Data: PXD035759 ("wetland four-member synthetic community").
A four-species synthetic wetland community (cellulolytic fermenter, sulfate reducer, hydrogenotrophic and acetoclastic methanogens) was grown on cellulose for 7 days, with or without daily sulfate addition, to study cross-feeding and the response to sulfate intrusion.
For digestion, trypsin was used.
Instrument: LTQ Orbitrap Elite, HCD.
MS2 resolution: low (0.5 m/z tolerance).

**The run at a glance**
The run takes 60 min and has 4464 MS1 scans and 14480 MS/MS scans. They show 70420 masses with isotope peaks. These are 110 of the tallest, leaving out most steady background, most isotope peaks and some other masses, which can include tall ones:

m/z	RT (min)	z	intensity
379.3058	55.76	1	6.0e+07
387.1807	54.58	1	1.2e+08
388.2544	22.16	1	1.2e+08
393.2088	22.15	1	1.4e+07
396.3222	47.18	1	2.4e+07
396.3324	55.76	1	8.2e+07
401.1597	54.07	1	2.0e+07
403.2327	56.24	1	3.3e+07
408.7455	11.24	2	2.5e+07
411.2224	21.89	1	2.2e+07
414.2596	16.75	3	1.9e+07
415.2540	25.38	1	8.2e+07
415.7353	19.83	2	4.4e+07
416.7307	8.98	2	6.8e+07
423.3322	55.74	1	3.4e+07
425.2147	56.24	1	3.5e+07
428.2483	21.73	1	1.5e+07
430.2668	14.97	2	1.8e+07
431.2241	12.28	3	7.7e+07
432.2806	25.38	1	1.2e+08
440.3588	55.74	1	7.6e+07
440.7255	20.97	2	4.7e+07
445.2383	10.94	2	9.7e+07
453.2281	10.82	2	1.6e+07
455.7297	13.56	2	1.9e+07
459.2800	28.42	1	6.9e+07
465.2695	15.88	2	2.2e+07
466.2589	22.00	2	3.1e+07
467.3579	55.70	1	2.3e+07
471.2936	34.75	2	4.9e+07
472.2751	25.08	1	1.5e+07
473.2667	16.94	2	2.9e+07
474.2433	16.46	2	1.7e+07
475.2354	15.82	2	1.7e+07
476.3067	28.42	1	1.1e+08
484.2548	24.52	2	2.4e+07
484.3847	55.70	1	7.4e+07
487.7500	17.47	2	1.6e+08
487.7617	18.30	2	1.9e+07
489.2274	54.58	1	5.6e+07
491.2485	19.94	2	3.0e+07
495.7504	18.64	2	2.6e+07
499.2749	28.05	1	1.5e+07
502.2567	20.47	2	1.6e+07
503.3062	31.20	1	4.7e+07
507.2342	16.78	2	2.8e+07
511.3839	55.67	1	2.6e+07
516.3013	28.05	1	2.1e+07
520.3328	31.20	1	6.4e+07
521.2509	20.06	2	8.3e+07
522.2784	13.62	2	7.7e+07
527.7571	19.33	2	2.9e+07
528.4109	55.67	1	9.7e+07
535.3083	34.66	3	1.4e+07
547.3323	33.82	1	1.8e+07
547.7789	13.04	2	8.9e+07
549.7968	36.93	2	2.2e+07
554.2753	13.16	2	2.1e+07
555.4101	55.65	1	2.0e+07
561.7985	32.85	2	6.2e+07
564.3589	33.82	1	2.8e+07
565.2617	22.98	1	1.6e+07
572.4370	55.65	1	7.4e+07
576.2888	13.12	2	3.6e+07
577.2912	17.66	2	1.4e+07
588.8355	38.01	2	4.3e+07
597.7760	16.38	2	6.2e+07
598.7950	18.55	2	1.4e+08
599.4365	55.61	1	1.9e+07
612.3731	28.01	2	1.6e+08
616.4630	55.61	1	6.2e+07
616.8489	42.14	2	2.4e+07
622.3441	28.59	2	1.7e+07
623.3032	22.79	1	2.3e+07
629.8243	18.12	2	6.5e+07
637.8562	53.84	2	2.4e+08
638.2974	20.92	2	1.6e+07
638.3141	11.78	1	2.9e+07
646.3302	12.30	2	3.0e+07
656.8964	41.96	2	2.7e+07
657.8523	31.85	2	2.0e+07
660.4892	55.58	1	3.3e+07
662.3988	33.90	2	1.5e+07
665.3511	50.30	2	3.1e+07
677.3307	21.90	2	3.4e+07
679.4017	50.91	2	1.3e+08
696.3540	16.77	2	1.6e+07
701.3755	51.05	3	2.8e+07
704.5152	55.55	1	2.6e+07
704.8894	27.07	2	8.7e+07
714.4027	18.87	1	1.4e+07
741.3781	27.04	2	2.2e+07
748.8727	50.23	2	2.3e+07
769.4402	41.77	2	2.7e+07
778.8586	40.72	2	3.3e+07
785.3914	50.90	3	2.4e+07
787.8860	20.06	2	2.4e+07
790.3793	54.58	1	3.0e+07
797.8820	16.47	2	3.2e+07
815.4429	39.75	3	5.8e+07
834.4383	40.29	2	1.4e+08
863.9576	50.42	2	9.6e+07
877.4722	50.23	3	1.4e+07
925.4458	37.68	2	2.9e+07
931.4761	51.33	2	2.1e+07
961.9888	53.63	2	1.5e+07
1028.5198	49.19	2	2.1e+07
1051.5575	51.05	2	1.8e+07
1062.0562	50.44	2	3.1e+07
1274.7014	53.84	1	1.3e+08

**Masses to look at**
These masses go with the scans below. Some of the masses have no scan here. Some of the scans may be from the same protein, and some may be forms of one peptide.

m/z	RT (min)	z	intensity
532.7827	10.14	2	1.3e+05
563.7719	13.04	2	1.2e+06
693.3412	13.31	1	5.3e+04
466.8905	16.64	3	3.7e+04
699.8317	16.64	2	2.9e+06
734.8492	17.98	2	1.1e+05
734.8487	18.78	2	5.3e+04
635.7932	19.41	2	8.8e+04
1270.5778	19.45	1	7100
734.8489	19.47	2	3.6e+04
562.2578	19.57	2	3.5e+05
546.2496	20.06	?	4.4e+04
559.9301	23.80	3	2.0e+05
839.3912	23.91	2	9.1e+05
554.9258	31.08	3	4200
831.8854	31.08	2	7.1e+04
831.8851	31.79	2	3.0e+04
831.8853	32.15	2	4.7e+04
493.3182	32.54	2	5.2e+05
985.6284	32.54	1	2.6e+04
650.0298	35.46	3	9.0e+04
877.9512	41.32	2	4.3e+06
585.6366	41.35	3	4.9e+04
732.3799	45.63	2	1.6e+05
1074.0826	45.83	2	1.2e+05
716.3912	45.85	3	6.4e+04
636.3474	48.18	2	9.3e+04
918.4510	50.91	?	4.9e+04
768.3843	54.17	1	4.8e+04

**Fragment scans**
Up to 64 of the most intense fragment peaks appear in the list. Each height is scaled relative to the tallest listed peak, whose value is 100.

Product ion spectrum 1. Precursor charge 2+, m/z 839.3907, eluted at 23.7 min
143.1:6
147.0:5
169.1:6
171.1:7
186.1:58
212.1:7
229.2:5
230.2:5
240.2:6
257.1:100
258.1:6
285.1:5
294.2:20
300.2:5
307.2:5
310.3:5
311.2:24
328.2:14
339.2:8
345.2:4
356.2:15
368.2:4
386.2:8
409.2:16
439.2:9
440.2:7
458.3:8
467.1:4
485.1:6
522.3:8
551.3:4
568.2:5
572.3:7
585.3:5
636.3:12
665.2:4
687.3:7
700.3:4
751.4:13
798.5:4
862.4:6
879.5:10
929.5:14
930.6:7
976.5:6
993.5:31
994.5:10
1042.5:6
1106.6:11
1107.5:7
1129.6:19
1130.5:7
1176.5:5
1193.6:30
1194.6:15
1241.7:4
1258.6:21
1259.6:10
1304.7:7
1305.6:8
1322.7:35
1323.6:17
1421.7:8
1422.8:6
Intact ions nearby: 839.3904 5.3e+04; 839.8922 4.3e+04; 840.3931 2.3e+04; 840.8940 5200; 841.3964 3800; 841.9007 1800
Ranked matches:
- ANAVESLNQDNLDM[Oxidation]K (prob. 99%)
From: Phage shock protein A, PspA (Ccel_0025, B8I3T6)
Peak annotations:
* 147.0 = y1
* 169.1 = b2-NH3
* 186.1 = b2
* 229.2 = a3
* 240.2 = b3-NH3
* 257.1 = b3
* 294.2 = y2
* 328.2 = a4
* 339.2 = b4-NH3
* 356.2 = b4
* 409.2 = y3
* 522.3 = y4
* 572.3 = b6
* 636.3 = y5
* 751.4 = y6
* 862.4 = y7-NH3
* 879.5 = y7
* 976.5 = y8-NH3
* 993.5 = y8
* 994.5 = y8+i
* 1042.5 = b10
* 1106.6 = y9
* 1107.5 = y9+i
* 1176.5 = y10-NH3
* 1193.6 = y10
* 1194.6 = y10+i
* 1241.7 = a12
* 1304.7 = y11-H2O
* 1305.6 = y11-NH3
* 1322.7 = y11
* 1323.6 = y11+i
* 1421.7 = y12
* 1422.8 = y12+i

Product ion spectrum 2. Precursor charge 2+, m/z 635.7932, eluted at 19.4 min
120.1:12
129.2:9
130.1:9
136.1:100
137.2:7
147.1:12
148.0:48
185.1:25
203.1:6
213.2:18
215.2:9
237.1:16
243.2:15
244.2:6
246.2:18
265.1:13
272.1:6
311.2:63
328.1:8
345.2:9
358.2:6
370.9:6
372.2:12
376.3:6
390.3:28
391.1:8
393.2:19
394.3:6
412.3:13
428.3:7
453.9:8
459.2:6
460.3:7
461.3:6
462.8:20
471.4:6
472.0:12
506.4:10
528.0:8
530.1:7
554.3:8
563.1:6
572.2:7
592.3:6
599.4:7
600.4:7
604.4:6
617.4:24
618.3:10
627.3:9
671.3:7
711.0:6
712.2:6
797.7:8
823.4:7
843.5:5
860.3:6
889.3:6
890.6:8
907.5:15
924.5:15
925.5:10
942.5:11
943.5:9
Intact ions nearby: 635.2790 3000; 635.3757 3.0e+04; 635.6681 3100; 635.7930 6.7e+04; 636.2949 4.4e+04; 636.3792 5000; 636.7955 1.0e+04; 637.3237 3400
Ranked matches:
- LVDQNTSTTYE (prob. 99%)
From: Uncharacterized protein (Ccel_2201, B8I4N9)
Peak annotations:
* 130.1 = y1-H2O
* 136.1 = immonium Y
* 148.0 = y1
* 185.1 = a2
* 213.2 = b2
* 311.2 = y2
* 328.1 = b3
* 412.3 = y3
* 428.3 = a4
* 600.4 = y5
* 671.3 = b6
* 942.5 = b9-H2O

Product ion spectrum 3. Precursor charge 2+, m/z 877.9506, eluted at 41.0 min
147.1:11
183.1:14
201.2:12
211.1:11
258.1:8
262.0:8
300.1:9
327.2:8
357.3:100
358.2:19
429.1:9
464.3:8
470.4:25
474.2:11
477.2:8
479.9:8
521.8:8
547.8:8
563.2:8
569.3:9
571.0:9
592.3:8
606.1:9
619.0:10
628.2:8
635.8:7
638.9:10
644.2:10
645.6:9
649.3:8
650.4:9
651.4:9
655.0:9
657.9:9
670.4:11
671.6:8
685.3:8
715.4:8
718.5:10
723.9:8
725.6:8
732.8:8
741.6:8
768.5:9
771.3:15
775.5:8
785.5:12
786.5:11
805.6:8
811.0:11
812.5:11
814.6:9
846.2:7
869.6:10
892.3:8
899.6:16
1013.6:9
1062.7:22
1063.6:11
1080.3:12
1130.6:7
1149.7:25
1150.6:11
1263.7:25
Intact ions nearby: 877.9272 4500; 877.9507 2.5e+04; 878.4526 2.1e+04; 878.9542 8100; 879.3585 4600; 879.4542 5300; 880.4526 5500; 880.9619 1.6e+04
Ranked matches:
- LSGSFNSYNDTVLPIK (prob. 99%)
From: SpoIID/LytB domain protein (Ccel_0527, B8I6L7)
Peak annotations:
* 147.1 = y1
* 183.1 = b2-H2O
* 201.2 = b2
* 258.1 = b3
* 327.2 = b4-H2O
* 357.3 = y3
* 358.2 = y3+i
* 464.3 = a5
* 470.4 = y4
* 474.2 = b5-H2O
* 670.4 = y6
* 785.5 = y7
* 899.6 = y8
* 1062.7 = y9
* 1063.6 = y9+i
* 1149.7 = y10
* 1150.6 = y10+i
* 1263.7 = y11

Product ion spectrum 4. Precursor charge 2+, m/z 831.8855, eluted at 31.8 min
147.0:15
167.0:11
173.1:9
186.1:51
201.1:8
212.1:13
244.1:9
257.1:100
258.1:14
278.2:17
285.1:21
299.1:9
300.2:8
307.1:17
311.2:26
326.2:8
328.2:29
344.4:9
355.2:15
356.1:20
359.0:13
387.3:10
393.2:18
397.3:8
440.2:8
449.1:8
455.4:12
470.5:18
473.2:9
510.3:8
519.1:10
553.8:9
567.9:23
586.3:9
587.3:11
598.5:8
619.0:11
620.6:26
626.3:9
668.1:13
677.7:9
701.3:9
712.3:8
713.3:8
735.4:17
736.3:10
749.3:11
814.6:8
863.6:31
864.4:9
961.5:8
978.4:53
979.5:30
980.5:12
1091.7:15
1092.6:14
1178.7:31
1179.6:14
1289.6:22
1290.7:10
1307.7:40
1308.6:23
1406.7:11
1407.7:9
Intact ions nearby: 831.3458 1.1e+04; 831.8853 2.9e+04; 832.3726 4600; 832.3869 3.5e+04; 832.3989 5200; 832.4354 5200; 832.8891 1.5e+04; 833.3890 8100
Relative to scan 1, this peptide measures about 15.01 Da lighter. Shared peaks include scan 1's b2, b3, b4 and y1. Moved by the same mass: that scan's y8 to 978.4, y9 to 1091.7, y10 to 1178.7, y11 to 1307.7, y12 to 1406.7.
Ranked matches:
- ANAVESLNQ[Deamidated]DNLDMK (prob. 70%)
- ANAVESLN[Deamidated]QDNLDMK (prob. 20%)
From: Phage shock protein A, PspA (Ccel_0025, B8I3T6)
Peak annotations, assuming the first:
* 147.0 = y1
* 186.1 = b2
* 257.1 = b3
* 278.2 = y2
* 328.2 = a4
* 356.1 = b4
* 393.2 = y3
* 735.4 = y6
* 736.3 = y6+i
* 978.4 = y8
* 979.5 = y8+i
* 1091.7 = y9
* 1178.7 = y10
* 1179.6 = y10+i
* 1289.6 = y11-H2O
* 1290.7 = y11-H2O+i
* 1307.7 = y11
* 1308.6 = y11+i
* 1406.7 = y12
* 1407.7 = y12+i

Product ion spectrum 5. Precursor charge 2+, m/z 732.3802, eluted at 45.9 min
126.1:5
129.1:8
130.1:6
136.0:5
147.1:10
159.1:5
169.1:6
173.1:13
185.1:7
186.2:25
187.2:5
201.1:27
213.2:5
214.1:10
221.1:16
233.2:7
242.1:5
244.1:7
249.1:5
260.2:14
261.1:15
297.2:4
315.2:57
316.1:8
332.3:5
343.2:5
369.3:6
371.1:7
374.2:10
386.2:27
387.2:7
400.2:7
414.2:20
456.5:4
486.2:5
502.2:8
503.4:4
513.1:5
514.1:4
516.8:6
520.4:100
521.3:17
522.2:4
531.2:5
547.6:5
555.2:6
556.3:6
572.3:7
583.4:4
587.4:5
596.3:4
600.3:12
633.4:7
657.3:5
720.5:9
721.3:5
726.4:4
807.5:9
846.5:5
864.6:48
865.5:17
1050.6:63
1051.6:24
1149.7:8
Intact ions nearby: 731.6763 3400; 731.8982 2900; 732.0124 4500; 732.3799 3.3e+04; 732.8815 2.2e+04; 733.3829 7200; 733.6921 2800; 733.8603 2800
Ranked matches:
- AENVWGSSIPYLK (prob. 99%)
From: SpoIID/LytB domain protein (Ccel_0527, B8I6L7)
Peak annotations:
* 129.1 = y1-H2O
* 136.0 = immonium Y
* 147.1 = y1
* 159.1 = immonium W
* 173.1 = a2
* 201.1 = b2
* 260.2 = y2
* 297.2 = b3-H2O
* 315.2 = b3
* 386.2 = a4
* 414.2 = b4
* 502.2 = y4-H2O
* 520.4 = y4
* 521.3 = y4+i
* 572.3 = a5
* 583.4 = b5-NH3
* 600.3 = b5
* 633.4 = y5
* 657.3 = b6
* 720.5 = y6
* 721.3 = y6+i
* 726.4 = b7-H2O
* 807.5 = y7
* 846.5 = y8-H2O
* 864.6 = y8
* 865.5 = y8+i
* 1050.6 = y9
* 1051.6 = y9+i
* 1149.7 = y10

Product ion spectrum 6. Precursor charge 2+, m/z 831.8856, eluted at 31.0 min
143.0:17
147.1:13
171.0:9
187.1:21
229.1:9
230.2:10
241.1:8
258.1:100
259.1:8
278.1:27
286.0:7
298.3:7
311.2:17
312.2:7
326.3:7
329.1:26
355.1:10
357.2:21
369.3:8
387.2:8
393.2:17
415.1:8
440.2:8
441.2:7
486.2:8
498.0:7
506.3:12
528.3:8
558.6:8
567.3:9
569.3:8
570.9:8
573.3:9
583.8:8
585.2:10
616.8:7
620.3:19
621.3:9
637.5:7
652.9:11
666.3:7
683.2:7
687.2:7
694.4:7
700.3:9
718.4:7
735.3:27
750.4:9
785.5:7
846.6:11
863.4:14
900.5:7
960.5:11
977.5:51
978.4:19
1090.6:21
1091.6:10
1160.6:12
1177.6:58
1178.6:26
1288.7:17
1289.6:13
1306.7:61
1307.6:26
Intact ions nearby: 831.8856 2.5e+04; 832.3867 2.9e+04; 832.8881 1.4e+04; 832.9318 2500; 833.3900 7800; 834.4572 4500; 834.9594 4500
Ranked matches:
- AN[Deamidated]AVESLNQDNLDMK (prob. 98%)
From: Phage shock protein A, PspA (Ccel_0025, B8I3T6)
Peak annotations:
* 147.1 = y1
* 187.1 = b2
* 230.2 = a3
* 241.1 = b3-NH3
* 258.1 = b3
* 278.1 = y2
* 329.1 = a4
* 357.2 = b4
* 393.2 = y3
* 486.2 = b5
* 506.3 = y4
* 573.3 = b6
* 620.3 = y5
* 621.3 = y5+i
* 694.4 = y12-H2O^2
* 718.4 = y6-NH3
* 735.3 = y6
* 863.4 = y7
* 900.5 = a9
* 960.5 = y8-NH3
* 977.5 = y8
* 978.4 = y8+i
* 1090.6 = y9
* 1091.6 = y9+i
* 1160.6 = y10-NH3
* 1177.6 = y10
* 1178.6 = y10+i
* 1306.7 = y11
* 1307.6 = y11+i

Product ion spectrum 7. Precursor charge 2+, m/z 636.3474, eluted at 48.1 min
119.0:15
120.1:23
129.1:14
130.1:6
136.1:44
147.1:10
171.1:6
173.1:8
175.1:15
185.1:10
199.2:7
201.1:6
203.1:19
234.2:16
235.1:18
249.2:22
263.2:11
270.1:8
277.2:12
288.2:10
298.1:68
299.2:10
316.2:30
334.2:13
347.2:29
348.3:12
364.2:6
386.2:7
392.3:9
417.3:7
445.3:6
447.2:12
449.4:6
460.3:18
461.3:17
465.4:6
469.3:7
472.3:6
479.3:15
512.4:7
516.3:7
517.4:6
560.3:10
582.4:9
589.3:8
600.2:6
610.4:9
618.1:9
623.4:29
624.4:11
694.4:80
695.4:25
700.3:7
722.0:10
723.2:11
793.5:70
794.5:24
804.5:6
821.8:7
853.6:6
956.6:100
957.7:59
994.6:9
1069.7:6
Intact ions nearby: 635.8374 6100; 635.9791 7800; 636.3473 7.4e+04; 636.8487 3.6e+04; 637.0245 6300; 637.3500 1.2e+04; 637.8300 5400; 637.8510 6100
Ranked matches:
- DSIYVAYILSK (prob. 99%)
From: PP-loop domain protein (Ccel_3258, B8I0Z1)
Peak annotations:
* 129.1 = y1-H2O
* 136.1 = immonium Y
* 147.1 = y1
* 175.1 = a2
* 185.1 = b2-H2O
* 203.1 = b2
* 234.2 = y2
* 288.2 = a3
* 298.1 = b3-H2O
* 316.2 = b3
* 347.2 = y3
* 460.3 = y4
* 479.3 = b4
* 560.3 = b5-H2O
* 623.4 = y5
* 624.4 = y5+i
* 694.4 = y6
* 695.4 = y6+i
* 793.5 = y7
* 794.5 = y7+i
* 956.6 = y8
* 957.7 = y8+i
* 1069.7 = y9

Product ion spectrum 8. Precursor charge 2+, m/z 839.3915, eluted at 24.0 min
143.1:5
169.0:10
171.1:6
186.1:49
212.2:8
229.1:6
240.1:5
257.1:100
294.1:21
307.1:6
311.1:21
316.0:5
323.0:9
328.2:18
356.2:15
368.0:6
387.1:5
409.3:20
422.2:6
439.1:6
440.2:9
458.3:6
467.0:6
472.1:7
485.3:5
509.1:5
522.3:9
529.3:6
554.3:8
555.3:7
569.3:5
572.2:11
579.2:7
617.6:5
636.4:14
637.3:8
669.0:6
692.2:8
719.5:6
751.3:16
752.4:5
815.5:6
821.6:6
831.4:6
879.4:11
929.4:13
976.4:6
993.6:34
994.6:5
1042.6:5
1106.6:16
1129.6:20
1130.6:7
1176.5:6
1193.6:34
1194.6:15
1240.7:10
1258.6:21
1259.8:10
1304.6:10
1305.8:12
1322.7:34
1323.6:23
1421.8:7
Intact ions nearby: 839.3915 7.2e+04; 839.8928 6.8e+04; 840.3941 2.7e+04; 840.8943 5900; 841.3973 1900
Same precursor as scan 1 and at about the same time. Recurring here: scan 1's y5, y6, y7, y8, y9, y10, y11 and y12.
Ranked matches:
- ANAVESLNQDNLDM[Oxidation]K (prob. 99%)
From: Phage shock protein A, PspA (Ccel_0025, B8I3T6)
Peak annotations:
* 169.0 = b2-NH3
* 186.1 = b2
* 229.1 = a3
* 240.1 = b3-NH3
* 257.1 = b3
* 294.1 = y2
* 328.2 = a4
* 356.2 = b4
* 409.3 = y3
* 440.2 = y7^2
* 485.3 = b5
* 522.3 = y4
* 554.3 = b6-H2O
* 572.2 = b6
* 636.4 = y5
* 751.3 = y6
* 752.4 = y6+i
* 879.4 = y7
* 976.4 = y8-NH3
* 993.6 = y8
* 994.6 = y8+i
* 1042.6 = b10
* 1106.6 = y9
* 1176.5 = y10-NH3
* 1193.6 = y10
* 1194.6 = y10+i
* 1304.6 = y11-H2O
* 1305.8 = y11-NH3
* 1322.7 = y11
* 1323.6 = y11+i
* 1421.8 = y12

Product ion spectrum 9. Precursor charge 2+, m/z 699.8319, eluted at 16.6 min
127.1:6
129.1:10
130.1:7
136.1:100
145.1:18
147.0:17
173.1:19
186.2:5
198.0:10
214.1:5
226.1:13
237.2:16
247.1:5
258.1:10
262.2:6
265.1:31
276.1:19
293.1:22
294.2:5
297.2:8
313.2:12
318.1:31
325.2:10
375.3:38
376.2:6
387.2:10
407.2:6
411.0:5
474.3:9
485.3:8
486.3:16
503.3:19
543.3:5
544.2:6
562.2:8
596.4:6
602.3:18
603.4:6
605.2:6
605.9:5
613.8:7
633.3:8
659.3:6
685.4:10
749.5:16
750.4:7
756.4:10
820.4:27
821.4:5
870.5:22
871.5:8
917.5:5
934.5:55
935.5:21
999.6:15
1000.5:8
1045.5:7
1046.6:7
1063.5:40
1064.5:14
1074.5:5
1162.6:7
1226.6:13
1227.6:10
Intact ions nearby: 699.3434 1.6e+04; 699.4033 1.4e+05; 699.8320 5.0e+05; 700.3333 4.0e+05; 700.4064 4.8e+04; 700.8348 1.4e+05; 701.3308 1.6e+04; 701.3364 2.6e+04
Ranked matches:
- ATYENAM[Oxidation]VQVEK (prob. 99%)
From: Phage shock protein A, PspA (Ccel_0025, B8I3T6)
Peak annotations:
* 129.1 = y1-H2O
* 136.1 = immonium Y
* 145.1 = a2
* 147.0 = y1
* 173.1 = b2
* 258.1 = y2-H2O
* 276.1 = y2
* 318.1 = b3-H2O
* 375.3 = y3
* 376.2 = y3+i
* 485.3 = y4-H2O
* 486.3 = y4-NH3
* 503.3 = y4
* 562.2 = b5-NH3
* 602.3 = y5
* 603.4 = y5+i
* 613.8 = y10^2
* 633.3 = b6-NH3
* 749.5 = y6
* 750.4 = y6+i
* 820.4 = y7
* 821.4 = y7+i
* 917.5 = y8-NH3
* 934.5 = y8
* 935.5 = y8+i
* 1045.5 = y9-H2O
* 1063.5 = y9
* 1064.5 = y9+i
* 1226.6 = y10
* 1227.6 = y10+i

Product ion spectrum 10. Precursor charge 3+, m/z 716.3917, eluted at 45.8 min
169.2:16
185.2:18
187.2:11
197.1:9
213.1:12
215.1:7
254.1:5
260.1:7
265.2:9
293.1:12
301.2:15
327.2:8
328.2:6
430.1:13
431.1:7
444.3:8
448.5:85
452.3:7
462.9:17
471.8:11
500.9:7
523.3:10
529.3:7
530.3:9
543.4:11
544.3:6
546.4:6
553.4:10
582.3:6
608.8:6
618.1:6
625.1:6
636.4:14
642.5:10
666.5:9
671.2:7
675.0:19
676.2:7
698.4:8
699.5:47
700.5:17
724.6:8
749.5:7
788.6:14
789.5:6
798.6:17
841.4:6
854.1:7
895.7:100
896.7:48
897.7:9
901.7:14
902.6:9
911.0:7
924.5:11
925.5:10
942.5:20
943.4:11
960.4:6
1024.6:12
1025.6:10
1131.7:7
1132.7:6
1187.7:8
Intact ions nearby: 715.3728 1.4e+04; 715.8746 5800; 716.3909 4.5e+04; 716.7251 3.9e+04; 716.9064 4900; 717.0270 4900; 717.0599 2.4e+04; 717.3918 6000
Compared with scan 2, this peptide measures about 876.58 Da heavier. Shared peaks include scan 2's b2. Shifted by that mass: that scan's y1 to 1024.6 (y10 here), y2 to 1187.7 (y11 here).
Ranked matches:
- LVDQNTSTTYEPVGVVAIIK (prob. 99%)
From: Uncharacterized protein (Ccel_2201, B8I4N9)
Peak annotations:
* 185.2 = a2
* 187.2 = y3^2
* 213.1 = b2
* 260.1 = y2
* 444.3 = y4
* 448.5 = y9^2
* 543.4 = y5
* 642.5 = y6
* 666.5 = b12-H2O^2
* 699.5 = y7
* 700.5 = y7+i
* 798.6 = y8
* 841.4 = b8-H2O
* 895.7 = y9
* 896.7 = y9+i
* 901.7 = y17-H2O^2
* 942.5 = b9-H2O
* 943.4 = b9-H2O+i
* 960.4 = b9
* 1024.6 = y10
* 1025.6 = y10+i
* 1187.7 = y11

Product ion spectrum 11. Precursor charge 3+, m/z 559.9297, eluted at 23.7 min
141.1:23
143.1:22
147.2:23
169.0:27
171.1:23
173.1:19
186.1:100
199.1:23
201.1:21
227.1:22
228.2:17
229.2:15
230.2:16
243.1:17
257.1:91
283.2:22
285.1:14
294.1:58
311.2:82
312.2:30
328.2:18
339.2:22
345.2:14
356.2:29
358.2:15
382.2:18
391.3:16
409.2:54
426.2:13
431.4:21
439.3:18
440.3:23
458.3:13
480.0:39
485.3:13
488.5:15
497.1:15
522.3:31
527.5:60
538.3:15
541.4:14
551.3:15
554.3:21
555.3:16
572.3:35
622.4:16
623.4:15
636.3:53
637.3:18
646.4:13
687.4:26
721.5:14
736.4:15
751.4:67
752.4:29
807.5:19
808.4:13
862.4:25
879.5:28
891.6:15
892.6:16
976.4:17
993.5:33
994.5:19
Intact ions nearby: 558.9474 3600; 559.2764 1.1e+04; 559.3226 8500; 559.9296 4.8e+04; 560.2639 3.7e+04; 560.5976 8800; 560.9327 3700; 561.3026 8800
Same neutral mass as scan 1, at another charge and at about the same time. Recurring here: scan 1's y1, y2, y3, y4, y5, y6, y7 and y8.
Ranked matches:
- ANAVESLNQDNLDM[Oxidation]K (prob. 99%)
From: Phage shock protein A, PspA (Ccel_0025, B8I3T6)
Peak annotations:
* 147.2 = y1
* 186.1 = b2
* 257.1 = b3
* 294.1 = y2
* 339.2 = b4-NH3
* 356.2 = b4
* 391.3 = b8-H2O^2 or y3-H2O
* 409.2 = y3
* 440.3 = y7^2
* 485.3 = b5
* 522.3 = y4
* 572.3 = b6
* 636.3 = y5
* 637.3 = y5+i
* 751.4 = y6
* 752.4 = y6+i
* 862.4 = y7-NH3
* 879.5 = y7
* 976.4 = y8-NH3
* 993.5 = y8
* 994.5 = y8+i

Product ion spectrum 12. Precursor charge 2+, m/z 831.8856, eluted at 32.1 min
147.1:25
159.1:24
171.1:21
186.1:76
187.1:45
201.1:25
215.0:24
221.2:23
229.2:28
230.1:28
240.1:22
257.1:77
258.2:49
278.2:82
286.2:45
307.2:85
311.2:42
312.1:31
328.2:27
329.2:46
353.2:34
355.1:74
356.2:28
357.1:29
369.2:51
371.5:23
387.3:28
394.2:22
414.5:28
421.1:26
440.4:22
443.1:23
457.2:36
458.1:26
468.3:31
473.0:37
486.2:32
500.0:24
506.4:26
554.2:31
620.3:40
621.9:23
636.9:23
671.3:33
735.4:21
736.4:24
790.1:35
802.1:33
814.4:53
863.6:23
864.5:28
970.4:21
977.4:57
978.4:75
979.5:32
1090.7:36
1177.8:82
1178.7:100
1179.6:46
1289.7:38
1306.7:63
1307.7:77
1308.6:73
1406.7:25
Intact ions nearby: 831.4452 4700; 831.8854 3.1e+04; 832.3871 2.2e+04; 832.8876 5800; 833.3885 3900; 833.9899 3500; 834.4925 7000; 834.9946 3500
Ranked matches:
- ANAVESLNQ[Deamidated]DNLDMK (prob. 50%)
- AN[Deamidated]AVESLNQDNLDMK (prob. 25%)
- ANAVESLN[Deamidated]QDNLDMK (prob. 20%)
From: Phage shock protein A, PspA (Ccel_0025, B8I3T6)
Peak annotations, assuming the first:
* 147.1 = y1
* 186.1 = b2
* 229.2 = a3
* 240.1 = b3-NH3
* 257.1 = b3
* 278.2 = y2
* 328.2 = a4
* 356.2 = b4
* 468.3 = b5-NH3
* 506.4 = y4
* 554.2 = b6-H2O
* 620.3 = y5
* 735.4 = y6
* 864.5 = y7
* 978.4 = y8
* 979.5 = y8+i
* 1178.7 = y10
* 1179.6 = y10+i
* 1307.7 = y11
* 1308.6 = y11+i
* 1406.7 = y12

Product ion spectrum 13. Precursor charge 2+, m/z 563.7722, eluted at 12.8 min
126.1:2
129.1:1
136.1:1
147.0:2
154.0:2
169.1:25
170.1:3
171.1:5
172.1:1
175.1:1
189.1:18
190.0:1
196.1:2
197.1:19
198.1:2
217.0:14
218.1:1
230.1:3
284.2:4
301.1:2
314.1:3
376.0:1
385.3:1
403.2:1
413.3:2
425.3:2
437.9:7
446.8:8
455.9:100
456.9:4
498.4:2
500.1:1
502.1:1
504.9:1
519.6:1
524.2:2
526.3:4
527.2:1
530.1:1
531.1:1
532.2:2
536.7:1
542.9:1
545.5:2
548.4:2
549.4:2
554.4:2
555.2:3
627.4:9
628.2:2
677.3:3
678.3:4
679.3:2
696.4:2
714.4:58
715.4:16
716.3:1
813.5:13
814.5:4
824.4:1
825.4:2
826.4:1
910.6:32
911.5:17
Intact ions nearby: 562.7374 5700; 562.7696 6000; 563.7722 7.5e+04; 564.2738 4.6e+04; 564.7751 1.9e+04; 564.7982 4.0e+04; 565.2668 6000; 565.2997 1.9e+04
Ranked matches:
- SEPVSTTSYR (prob. 99%)
From: Uncharacterized protein (Ccel_2201, B8I4N9)
Peak annotations:
* 189.1 = a2
* 217.0 = b2
* 314.1 = b3
* 413.3 = b4
* 425.3 = y3
* 446.8 = y8-H2O^2
* 455.9 = y8^2
* 526.3 = y4
* 527.2 = y4+i
* 627.4 = y5
* 628.2 = y5+i
* 714.4 = y6
* 715.4 = y6+i
* 813.5 = y7
* 814.5 = y7+i
* 910.6 = y8
* 911.5 = y8+i

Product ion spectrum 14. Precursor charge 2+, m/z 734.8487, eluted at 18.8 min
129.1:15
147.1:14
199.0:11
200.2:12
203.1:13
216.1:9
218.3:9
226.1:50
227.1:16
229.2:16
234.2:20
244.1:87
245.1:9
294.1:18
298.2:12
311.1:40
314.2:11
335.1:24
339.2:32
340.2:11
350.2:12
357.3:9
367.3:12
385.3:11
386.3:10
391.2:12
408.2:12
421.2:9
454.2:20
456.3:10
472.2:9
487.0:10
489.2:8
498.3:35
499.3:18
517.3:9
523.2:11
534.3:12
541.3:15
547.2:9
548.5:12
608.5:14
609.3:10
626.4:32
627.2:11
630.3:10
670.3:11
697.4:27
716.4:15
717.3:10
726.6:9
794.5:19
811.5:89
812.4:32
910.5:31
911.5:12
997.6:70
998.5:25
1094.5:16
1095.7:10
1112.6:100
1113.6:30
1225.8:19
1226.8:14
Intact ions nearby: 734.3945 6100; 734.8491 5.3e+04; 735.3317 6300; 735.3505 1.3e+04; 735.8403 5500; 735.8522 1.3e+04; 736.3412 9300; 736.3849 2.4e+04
Ranked matches:
- ENIN[Deamidated]SVNAQYTSK (prob. 98%)
From: Phage shock protein A, PspA (Ccel_0025, B8I3T6)
Peak annotations:
* 129.1 = y1-H2O
* 147.1 = y1
* 216.1 = a2
* 226.1 = b2-H2O
* 234.2 = y2
* 244.1 = b2
* 335.1 = y3
* 339.2 = b3-H2O
* 357.3 = b3
* 454.2 = b4-H2O
* 472.2 = b4
* 498.3 = y4
* 541.3 = b5-H2O
* 626.4 = y5
* 627.2 = y5+i
* 630.3 = a6
* 697.4 = y6
* 811.5 = y7
* 812.4 = y7+i
* 910.5 = y8
* 911.5 = y8+i
* 997.6 = y9
* 998.5 = y9+i
* 1094.5 = y10-H2O
* 1095.7 = y10-H2O+i
* 1112.6 = y10
* 1113.6 = y10+i
* 1225.8 = y11
* 1226.8 = y11+i

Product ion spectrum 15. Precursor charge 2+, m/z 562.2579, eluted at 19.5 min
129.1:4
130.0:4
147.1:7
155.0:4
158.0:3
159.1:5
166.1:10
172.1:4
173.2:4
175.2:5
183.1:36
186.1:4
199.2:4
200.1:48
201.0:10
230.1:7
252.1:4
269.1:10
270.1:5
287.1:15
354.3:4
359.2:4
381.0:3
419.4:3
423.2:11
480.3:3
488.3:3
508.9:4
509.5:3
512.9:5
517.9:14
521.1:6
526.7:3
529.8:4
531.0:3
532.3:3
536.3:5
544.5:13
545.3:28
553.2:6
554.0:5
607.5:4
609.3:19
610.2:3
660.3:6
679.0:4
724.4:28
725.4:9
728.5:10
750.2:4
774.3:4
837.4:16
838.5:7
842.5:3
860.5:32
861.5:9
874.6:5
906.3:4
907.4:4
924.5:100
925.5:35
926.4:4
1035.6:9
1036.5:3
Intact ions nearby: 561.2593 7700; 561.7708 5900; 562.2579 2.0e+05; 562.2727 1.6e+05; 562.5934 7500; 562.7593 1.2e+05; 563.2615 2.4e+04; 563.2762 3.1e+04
Ranked matches:
- AQSIDWM[Oxidation]EK (prob. 99%)
From: PP-loop domain protein (Ccel_3258, B8I0Z1)
Peak annotations:
* 129.1 = y1-H2O
* 147.1 = y1
* 159.1 = immonium W
* 172.1 = a2
* 183.1 = b2-NH3
* 200.1 = b2
* 269.1 = b3-H2O
* 287.1 = b3
* 423.2 = y3
* 517.9 = y8-H2O^2
* 526.7 = y8^2
* 609.3 = y4
* 610.2 = y4+i
* 724.4 = y5
* 725.4 = y5+i
* 837.4 = y6
* 838.5 = y6+i
* 906.3 = y7-H2O
* 924.5 = y7
* 925.5 = y7+i

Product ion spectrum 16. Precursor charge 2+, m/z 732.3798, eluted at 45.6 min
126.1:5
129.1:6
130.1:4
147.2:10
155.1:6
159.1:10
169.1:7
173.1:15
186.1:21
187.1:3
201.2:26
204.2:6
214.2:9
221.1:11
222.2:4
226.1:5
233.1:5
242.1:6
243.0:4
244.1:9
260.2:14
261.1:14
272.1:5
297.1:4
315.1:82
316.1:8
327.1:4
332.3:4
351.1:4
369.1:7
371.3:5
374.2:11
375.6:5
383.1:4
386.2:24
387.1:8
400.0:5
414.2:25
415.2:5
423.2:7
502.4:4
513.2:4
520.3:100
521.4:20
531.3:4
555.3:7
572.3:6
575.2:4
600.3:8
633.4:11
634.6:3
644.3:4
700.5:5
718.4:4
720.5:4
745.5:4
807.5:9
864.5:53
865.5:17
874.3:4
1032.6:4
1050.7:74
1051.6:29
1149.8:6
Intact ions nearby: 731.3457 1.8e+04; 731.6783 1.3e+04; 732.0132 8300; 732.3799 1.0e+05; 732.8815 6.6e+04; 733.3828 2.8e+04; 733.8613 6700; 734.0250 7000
Same precursor as scan 5 and at about the same time. Shared peaks include scan 5's y1, y2, y4, y5, y6, y7, y8 and y9.
Ranked matches:
- AENVWGSSIPYLK (prob. 99%)
From: SpoIID/LytB domain protein (Ccel_0527, B8I6L7)
Peak annotations:
* 129.1 = y1-H2O
* 147.2 = y1
* 159.1 = immonium W
* 173.1 = a2
* 201.2 = b2
* 242.1 = y2-H2O
* 260.2 = y2
* 297.1 = b3-H2O
* 315.1 = b3
* 386.2 = a4
* 414.2 = b4
* 415.2 = b4+i
* 423.2 = y3
* 502.4 = y4-H2O
* 520.3 = y4
* 521.4 = y4+i
* 572.3 = a5
* 600.3 = b5
* 633.4 = y5
* 720.5 = y6
* 807.5 = y7
* 864.5 = y8
* 865.5 = y8+i
* 1032.6 = y9-H2O
* 1050.7 = y9
* 1051.6 = y9+i

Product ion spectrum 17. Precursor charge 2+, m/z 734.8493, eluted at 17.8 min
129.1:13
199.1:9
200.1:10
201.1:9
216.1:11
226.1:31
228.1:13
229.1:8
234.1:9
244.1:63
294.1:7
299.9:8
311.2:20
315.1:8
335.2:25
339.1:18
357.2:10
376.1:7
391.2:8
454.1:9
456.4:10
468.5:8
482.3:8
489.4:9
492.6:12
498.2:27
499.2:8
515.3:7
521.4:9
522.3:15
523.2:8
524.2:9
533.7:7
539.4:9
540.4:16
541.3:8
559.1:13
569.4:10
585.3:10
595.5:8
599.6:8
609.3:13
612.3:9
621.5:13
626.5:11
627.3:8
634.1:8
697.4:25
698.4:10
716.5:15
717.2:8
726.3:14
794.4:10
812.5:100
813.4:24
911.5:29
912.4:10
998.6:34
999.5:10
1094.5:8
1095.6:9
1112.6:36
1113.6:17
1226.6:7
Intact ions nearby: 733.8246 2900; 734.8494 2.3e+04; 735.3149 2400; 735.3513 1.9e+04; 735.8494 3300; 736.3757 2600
The same precursor as scan 14. A modification may sit on another residue here, which would move the fragments between the two sites. Shared peaks include scan 14's b2, b3, y2, y3, y4, y5, y6 and y10.
Ranked matches:
- ENINSVN[Deamidated]AQYTSK (prob. 65%)
- ENINSVNAQ[Deamidated]YTSK (prob. 30%)
From: Phage shock protein A, PspA (Ccel_0025, B8I3T6)
Peak annotations, assuming the first:
* 129.1 = y1-H2O
* 216.1 = a2 or y2-H2O
* 226.1 = b2-H2O
* 234.1 = y2
* 244.1 = b2
* 335.2 = y3
* 339.1 = b3-H2O
* 357.2 = b3
* 456.4 = y8^2
* 498.2 = y4
* 499.2 = y4+i
* 540.4 = b5-H2O
* 609.3 = y5-NH3
* 626.5 = y5
* 697.4 = y6
* 698.4 = y6+i
* 794.4 = y7-H2O
* 812.5 = y7
* 813.4 = y7+i
* 911.5 = y8
* 912.4 = y8+i
* 998.6 = y9
* 999.5 = y9+i
* 1094.5 = y10-H2O
* 1112.6 = y10
* 1113.6 = y10+i

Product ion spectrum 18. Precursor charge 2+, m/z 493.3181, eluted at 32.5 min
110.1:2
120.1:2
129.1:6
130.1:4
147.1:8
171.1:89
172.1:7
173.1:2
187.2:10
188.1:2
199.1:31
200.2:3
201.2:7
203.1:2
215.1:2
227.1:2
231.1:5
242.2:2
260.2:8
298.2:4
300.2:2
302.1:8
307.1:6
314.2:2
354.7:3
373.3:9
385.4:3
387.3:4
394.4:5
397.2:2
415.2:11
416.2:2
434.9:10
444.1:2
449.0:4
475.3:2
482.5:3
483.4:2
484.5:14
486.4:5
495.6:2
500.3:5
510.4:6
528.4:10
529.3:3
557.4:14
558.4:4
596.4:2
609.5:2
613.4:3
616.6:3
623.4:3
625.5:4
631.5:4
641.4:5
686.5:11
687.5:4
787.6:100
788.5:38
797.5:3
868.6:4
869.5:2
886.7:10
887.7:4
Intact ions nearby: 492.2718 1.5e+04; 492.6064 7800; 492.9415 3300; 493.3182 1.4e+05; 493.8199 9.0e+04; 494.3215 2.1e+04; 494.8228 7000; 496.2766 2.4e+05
Ranked matches:
- VVTEALLLK (prob. 99%)
From: Uncharacterized protein (Ccel_2532, B8I695)
Peak annotations:
* 129.1 = y1-H2O
* 147.1 = y1
* 171.1 = a2
* 199.1 = b2
* 242.2 = y2-H2O
* 260.2 = y2
* 300.2 = b3
* 373.3 = y3
* 434.9 = y8-H2O^2
* 484.5 = prec-H2O^2
* 486.4 = y4
* 500.3 = b5
* 557.4 = y5
* 558.4 = y5+i
* 613.4 = b6
* 686.5 = y6
* 687.5 = y6+i
* 787.6 = y7
* 788.5 = y7+i
* 868.6 = y8-H2O
* 886.7 = y8
* 887.7 = y8+i

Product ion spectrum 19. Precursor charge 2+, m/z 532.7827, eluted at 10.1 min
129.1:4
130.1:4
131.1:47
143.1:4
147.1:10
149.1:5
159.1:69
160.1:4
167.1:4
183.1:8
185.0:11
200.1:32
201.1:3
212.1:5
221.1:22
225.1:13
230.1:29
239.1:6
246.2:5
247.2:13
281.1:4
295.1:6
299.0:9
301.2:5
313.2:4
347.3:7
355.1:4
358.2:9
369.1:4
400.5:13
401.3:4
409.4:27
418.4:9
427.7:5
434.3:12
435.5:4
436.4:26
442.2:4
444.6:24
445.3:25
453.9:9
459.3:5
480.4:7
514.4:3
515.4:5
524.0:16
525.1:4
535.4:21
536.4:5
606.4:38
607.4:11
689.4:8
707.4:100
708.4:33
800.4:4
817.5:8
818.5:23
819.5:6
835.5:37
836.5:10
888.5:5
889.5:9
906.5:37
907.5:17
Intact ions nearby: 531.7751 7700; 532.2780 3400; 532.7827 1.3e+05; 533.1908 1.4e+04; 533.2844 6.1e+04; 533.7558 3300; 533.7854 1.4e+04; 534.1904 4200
Ranked matches:
- SAAQTATSTVK (prob. 99%)
From: SpoIID/LytB domain protein (Ccel_0527, B8I6L7)
Peak annotations:
* 129.1 = y1-H2O
* 131.1 = a2
* 147.1 = y1
* 159.1 = b2
* 212.1 = b3-H2O
* 230.1 = b3
* 246.2 = y2
* 347.3 = y3
* 358.2 = b4
* 409.4 = y8-H2O^2
* 418.4 = y8^2
* 434.3 = y4
* 435.5 = y4+i
* 442.2 = b5-NH3
* 453.9 = y9^2
* 459.3 = b5
* 524.0 = prec-H2O^2
* 535.4 = y5
* 536.4 = y5+i
* 606.4 = y6
* 607.4 = y6+i
* 689.4 = y7-H2O
* 707.4 = y7
* 708.4 = y7+i
* 817.5 = y8-H2O
* 818.5 = y8-NH3
* 835.5 = y8
* 836.5 = y8+i
* 888.5 = y9-H2O
* 889.5 = y9-NH3
* 906.5 = y9
* 907.5 = y9+i

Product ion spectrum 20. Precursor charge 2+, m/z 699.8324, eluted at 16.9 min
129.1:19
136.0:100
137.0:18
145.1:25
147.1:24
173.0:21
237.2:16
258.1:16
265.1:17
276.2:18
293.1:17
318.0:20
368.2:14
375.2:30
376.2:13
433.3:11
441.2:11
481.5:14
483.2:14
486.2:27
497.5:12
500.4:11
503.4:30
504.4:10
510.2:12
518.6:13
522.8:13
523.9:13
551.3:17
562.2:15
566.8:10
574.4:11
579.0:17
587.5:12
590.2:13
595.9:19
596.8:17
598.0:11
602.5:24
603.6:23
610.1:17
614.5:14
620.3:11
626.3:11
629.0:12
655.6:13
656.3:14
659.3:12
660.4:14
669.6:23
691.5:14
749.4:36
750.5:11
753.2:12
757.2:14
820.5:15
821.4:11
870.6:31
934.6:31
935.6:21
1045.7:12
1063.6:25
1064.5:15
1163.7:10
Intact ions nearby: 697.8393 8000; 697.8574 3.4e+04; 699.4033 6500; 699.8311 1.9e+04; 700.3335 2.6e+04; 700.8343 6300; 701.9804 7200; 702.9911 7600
The same precursor as scan 9 and at about the same time. The peaks in common include scan 9's y2, y3, y4, y5, y6, y7, y8 and y9.
Ranked matches:
- ATYENAM[Oxidation]VQVEK (prob. 99%)
From: Phage shock protein A, PspA (Ccel_0025, B8I3T6)
Peak annotations:
* 129.1 = y1-H2O
* 136.0 = immonium Y
* 145.1 = a2
* 147.1 = y1
* 173.0 = b2
* 258.1 = y2-H2O
* 276.2 = y2
* 318.0 = b3-H2O
* 375.2 = y3
* 486.2 = y4-NH3
* 503.4 = y4
* 504.4 = y4+i
* 551.3 = a5
* 562.2 = b5-NH3
* 602.5 = y5
* 749.4 = y6
* 750.5 = y6+i
* 820.5 = y7
* 934.6 = y8
* 935.6 = y8+i
* 1063.6 = y9
* 1064.5 = y9+i

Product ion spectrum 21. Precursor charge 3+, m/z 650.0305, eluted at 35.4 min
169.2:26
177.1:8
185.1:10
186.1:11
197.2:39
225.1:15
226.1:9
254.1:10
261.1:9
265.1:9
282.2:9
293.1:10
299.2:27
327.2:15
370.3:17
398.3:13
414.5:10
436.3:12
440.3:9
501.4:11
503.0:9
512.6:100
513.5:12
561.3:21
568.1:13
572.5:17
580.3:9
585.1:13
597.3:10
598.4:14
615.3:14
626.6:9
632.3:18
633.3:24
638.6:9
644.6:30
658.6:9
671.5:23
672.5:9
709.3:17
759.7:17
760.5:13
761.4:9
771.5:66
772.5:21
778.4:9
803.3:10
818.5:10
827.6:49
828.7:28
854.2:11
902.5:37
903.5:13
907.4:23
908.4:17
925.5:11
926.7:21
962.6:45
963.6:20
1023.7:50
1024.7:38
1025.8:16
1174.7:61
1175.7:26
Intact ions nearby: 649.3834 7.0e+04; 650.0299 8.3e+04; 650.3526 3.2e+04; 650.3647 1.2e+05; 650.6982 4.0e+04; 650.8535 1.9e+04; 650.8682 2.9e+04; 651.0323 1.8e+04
Ranked matches:
- QNTSTTYEPVGVVAIIKK (prob. 99%)
From: Uncharacterized protein (Ccel_2201, B8I4N9)
Peak annotations:
* 225.1 = b2-H2O
* 327.2 = b3-NH3
* 414.5 = y8^2
* 501.4 = y4
* 512.6 = y10^2
* 561.3 = b10^2
* 572.5 = y5
* 615.3 = b6-H2O
* 633.3 = b6
* 658.6 = y12^2
* 671.5 = y6
* 672.5 = y6+i
* 709.3 = y13^2
* 759.7 = y14^2
* 778.4 = b7-H2O
* 803.3 = y15^2
* 827.6 = y8
* 828.7 = y8+i
* 907.4 = b8-H2O
* 925.5 = b8
* 926.7 = y9
* 1023.7 = y10
* 1024.7 = y10+i

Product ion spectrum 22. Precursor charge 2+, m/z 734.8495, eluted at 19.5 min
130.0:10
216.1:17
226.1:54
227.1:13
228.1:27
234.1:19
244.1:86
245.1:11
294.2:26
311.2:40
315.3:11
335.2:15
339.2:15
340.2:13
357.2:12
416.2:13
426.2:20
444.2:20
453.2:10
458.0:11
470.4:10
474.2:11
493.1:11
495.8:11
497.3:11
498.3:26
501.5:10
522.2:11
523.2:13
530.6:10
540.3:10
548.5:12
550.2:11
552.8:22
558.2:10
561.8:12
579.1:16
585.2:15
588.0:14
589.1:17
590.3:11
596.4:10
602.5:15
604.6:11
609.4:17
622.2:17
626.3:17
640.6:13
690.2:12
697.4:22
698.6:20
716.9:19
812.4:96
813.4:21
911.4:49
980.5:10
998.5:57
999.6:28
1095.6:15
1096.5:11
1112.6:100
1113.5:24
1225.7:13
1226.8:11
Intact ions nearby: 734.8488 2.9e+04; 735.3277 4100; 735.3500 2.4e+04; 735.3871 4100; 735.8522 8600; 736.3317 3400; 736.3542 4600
The same precursor as scan 14. A modification may sit on another residue here, which would move the fragments between the two sites. Shared peaks include scan 14's b3, y2, y3, y4, y5, y6, y10 and y11.
Ranked matches:
- ENINSVN[Deamidated]AQYTSK (prob. 95%)
From: Phage shock protein A, PspA (Ccel_0025, B8I3T6)
Peak annotations:
* 216.1 = a2 or y2-H2O
* 226.1 = b2-H2O
* 234.1 = y2
* 244.1 = b2
* 335.2 = y3
* 339.2 = b3-H2O
* 357.2 = b3
* 453.2 = b4-H2O
* 498.3 = y4
* 540.3 = b5-H2O
* 558.2 = b5
* 609.4 = y5-NH3
* 626.3 = y5
* 697.4 = y6
* 812.4 = y7
* 813.4 = y7+i
* 911.4 = y8
* 980.5 = y9-H2O
* 998.5 = y9
* 999.6 = y9+i
* 1112.6 = y10
* 1113.5 = y10+i
* 1225.7 = y11
* 1226.8 = y11+i

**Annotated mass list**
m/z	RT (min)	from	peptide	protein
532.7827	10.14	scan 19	SAAQTATSTVK	SpoIID/LytB domain protein (B8I6L7)
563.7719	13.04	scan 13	SEPVSTTSYR	Uncharacterized protein (B8I4N9)
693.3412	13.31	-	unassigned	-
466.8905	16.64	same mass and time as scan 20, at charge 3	ATYENAM[Oxidation]VQVEK	Phage shock protein A, PspA (B8I3T6)
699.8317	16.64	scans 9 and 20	ATYENAM[Oxidation]VQVEK	Phage shock protein A, PspA (B8I3T6)
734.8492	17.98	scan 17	ENINSVN[Deamidated]AQYTSK (site uncertain)	Phage shock protein A, PspA (B8I3T6)
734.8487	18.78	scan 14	ENIN[Deamidated]SVNAQYTSK	Phage shock protein A, PspA (B8I3T6)
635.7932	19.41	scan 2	LVDQNTSTTYE	Uncharacterized protein (B8I4N9)
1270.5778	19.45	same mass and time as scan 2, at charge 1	LVDQNTSTTYE	Uncharacterized protein (B8I4N9)
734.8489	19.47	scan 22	ENINSVN[Deamidated]AQYTSK	Phage shock protein A, PspA (B8I3T6)
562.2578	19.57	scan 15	AQSIDWM[Oxidation]EK	PP-loop domain protein (B8I0Z1)
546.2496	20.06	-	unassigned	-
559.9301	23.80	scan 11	ANAVESLNQDNLDM[Oxidation]K	Phage shock protein A, PspA (B8I3T6)
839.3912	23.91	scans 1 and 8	ANAVESLNQDNLDM[Oxidation]K	Phage shock protein A, PspA (B8I3T6)
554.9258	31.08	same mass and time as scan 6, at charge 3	AN[Deamidated]AVESLNQDNLDMK	Phage shock protein A, PspA (B8I3T6)
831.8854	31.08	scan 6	AN[Deamidated]AVESLNQDNLDMK	Phage shock protein A, PspA (B8I3T6)
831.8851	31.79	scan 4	ANAVESLNQ[Deamidated]DNLDMK (site uncertain)	Phage shock protein A, PspA (B8I3T6)
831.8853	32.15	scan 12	ANAVESLNQ[Deamidated]DNLDMK (site uncertain)	Phage shock protein A, PspA (B8I3T6)
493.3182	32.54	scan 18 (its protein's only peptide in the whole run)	VVTEALLLK	Uncharacterized protein (B8I695) (rests on one peptide)
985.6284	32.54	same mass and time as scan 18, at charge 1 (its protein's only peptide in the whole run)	VVTEALLLK	Uncharacterized protein (B8I695) (rests on one peptide)
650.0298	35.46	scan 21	QNTSTTYEPVGVVAIIKK	Uncharacterized protein (B8I4N9)
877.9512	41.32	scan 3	LSGSFNSYNDTVLPIK	SpoIID/LytB domain protein (B8I6L7)
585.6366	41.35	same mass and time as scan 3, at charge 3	LSGSFNSYNDTVLPIK	SpoIID/LytB domain protein (B8I6L7)
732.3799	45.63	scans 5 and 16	AENVWGSSIPYLK	SpoIID/LytB domain protein (B8I6L7)
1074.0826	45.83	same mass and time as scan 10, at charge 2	LVDQNTSTTYEPVGVVAIIK	Uncharacterized protein (B8I4N9)
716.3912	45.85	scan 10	LVDQNTSTTYEPVGVVAIIK	Uncharacterized protein (B8I4N9)
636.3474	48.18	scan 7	DSIYVAYILSK	PP-loop domain protein (B8I0Z1)
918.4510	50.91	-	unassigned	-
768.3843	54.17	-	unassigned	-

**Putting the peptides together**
- Scans 1, 4, 6, 8, 9, 11, 12, 14, 17, 20 and 22: 3 peptides of Phage shock protein A, PspA (Ccel_0025, B8I3T6). These scans cover residues 108-119, 152-164 and 189-203 of its 243 residues.
- Scans 2, 10, 13 and 21: 4 peptides of Uncharacterized protein (Ccel_2201, B8I4N9). These scans cover residues 49-58 and 70-90 of its 103 residues.
- Scans 3, 5, 16 and 19: 3 peptides of SpoIID/LytB domain protein (Ccel_0527, B8I6L7). These scans cover residues 112-127, 156-166 and 345-357 of its 546 residues.
- Scans 7 and 15: 2 peptides of PP-loop domain protein (Ccel_3258, B8I0Z1). These scans cover residues 40-48 and 77-87 of its 355 residues.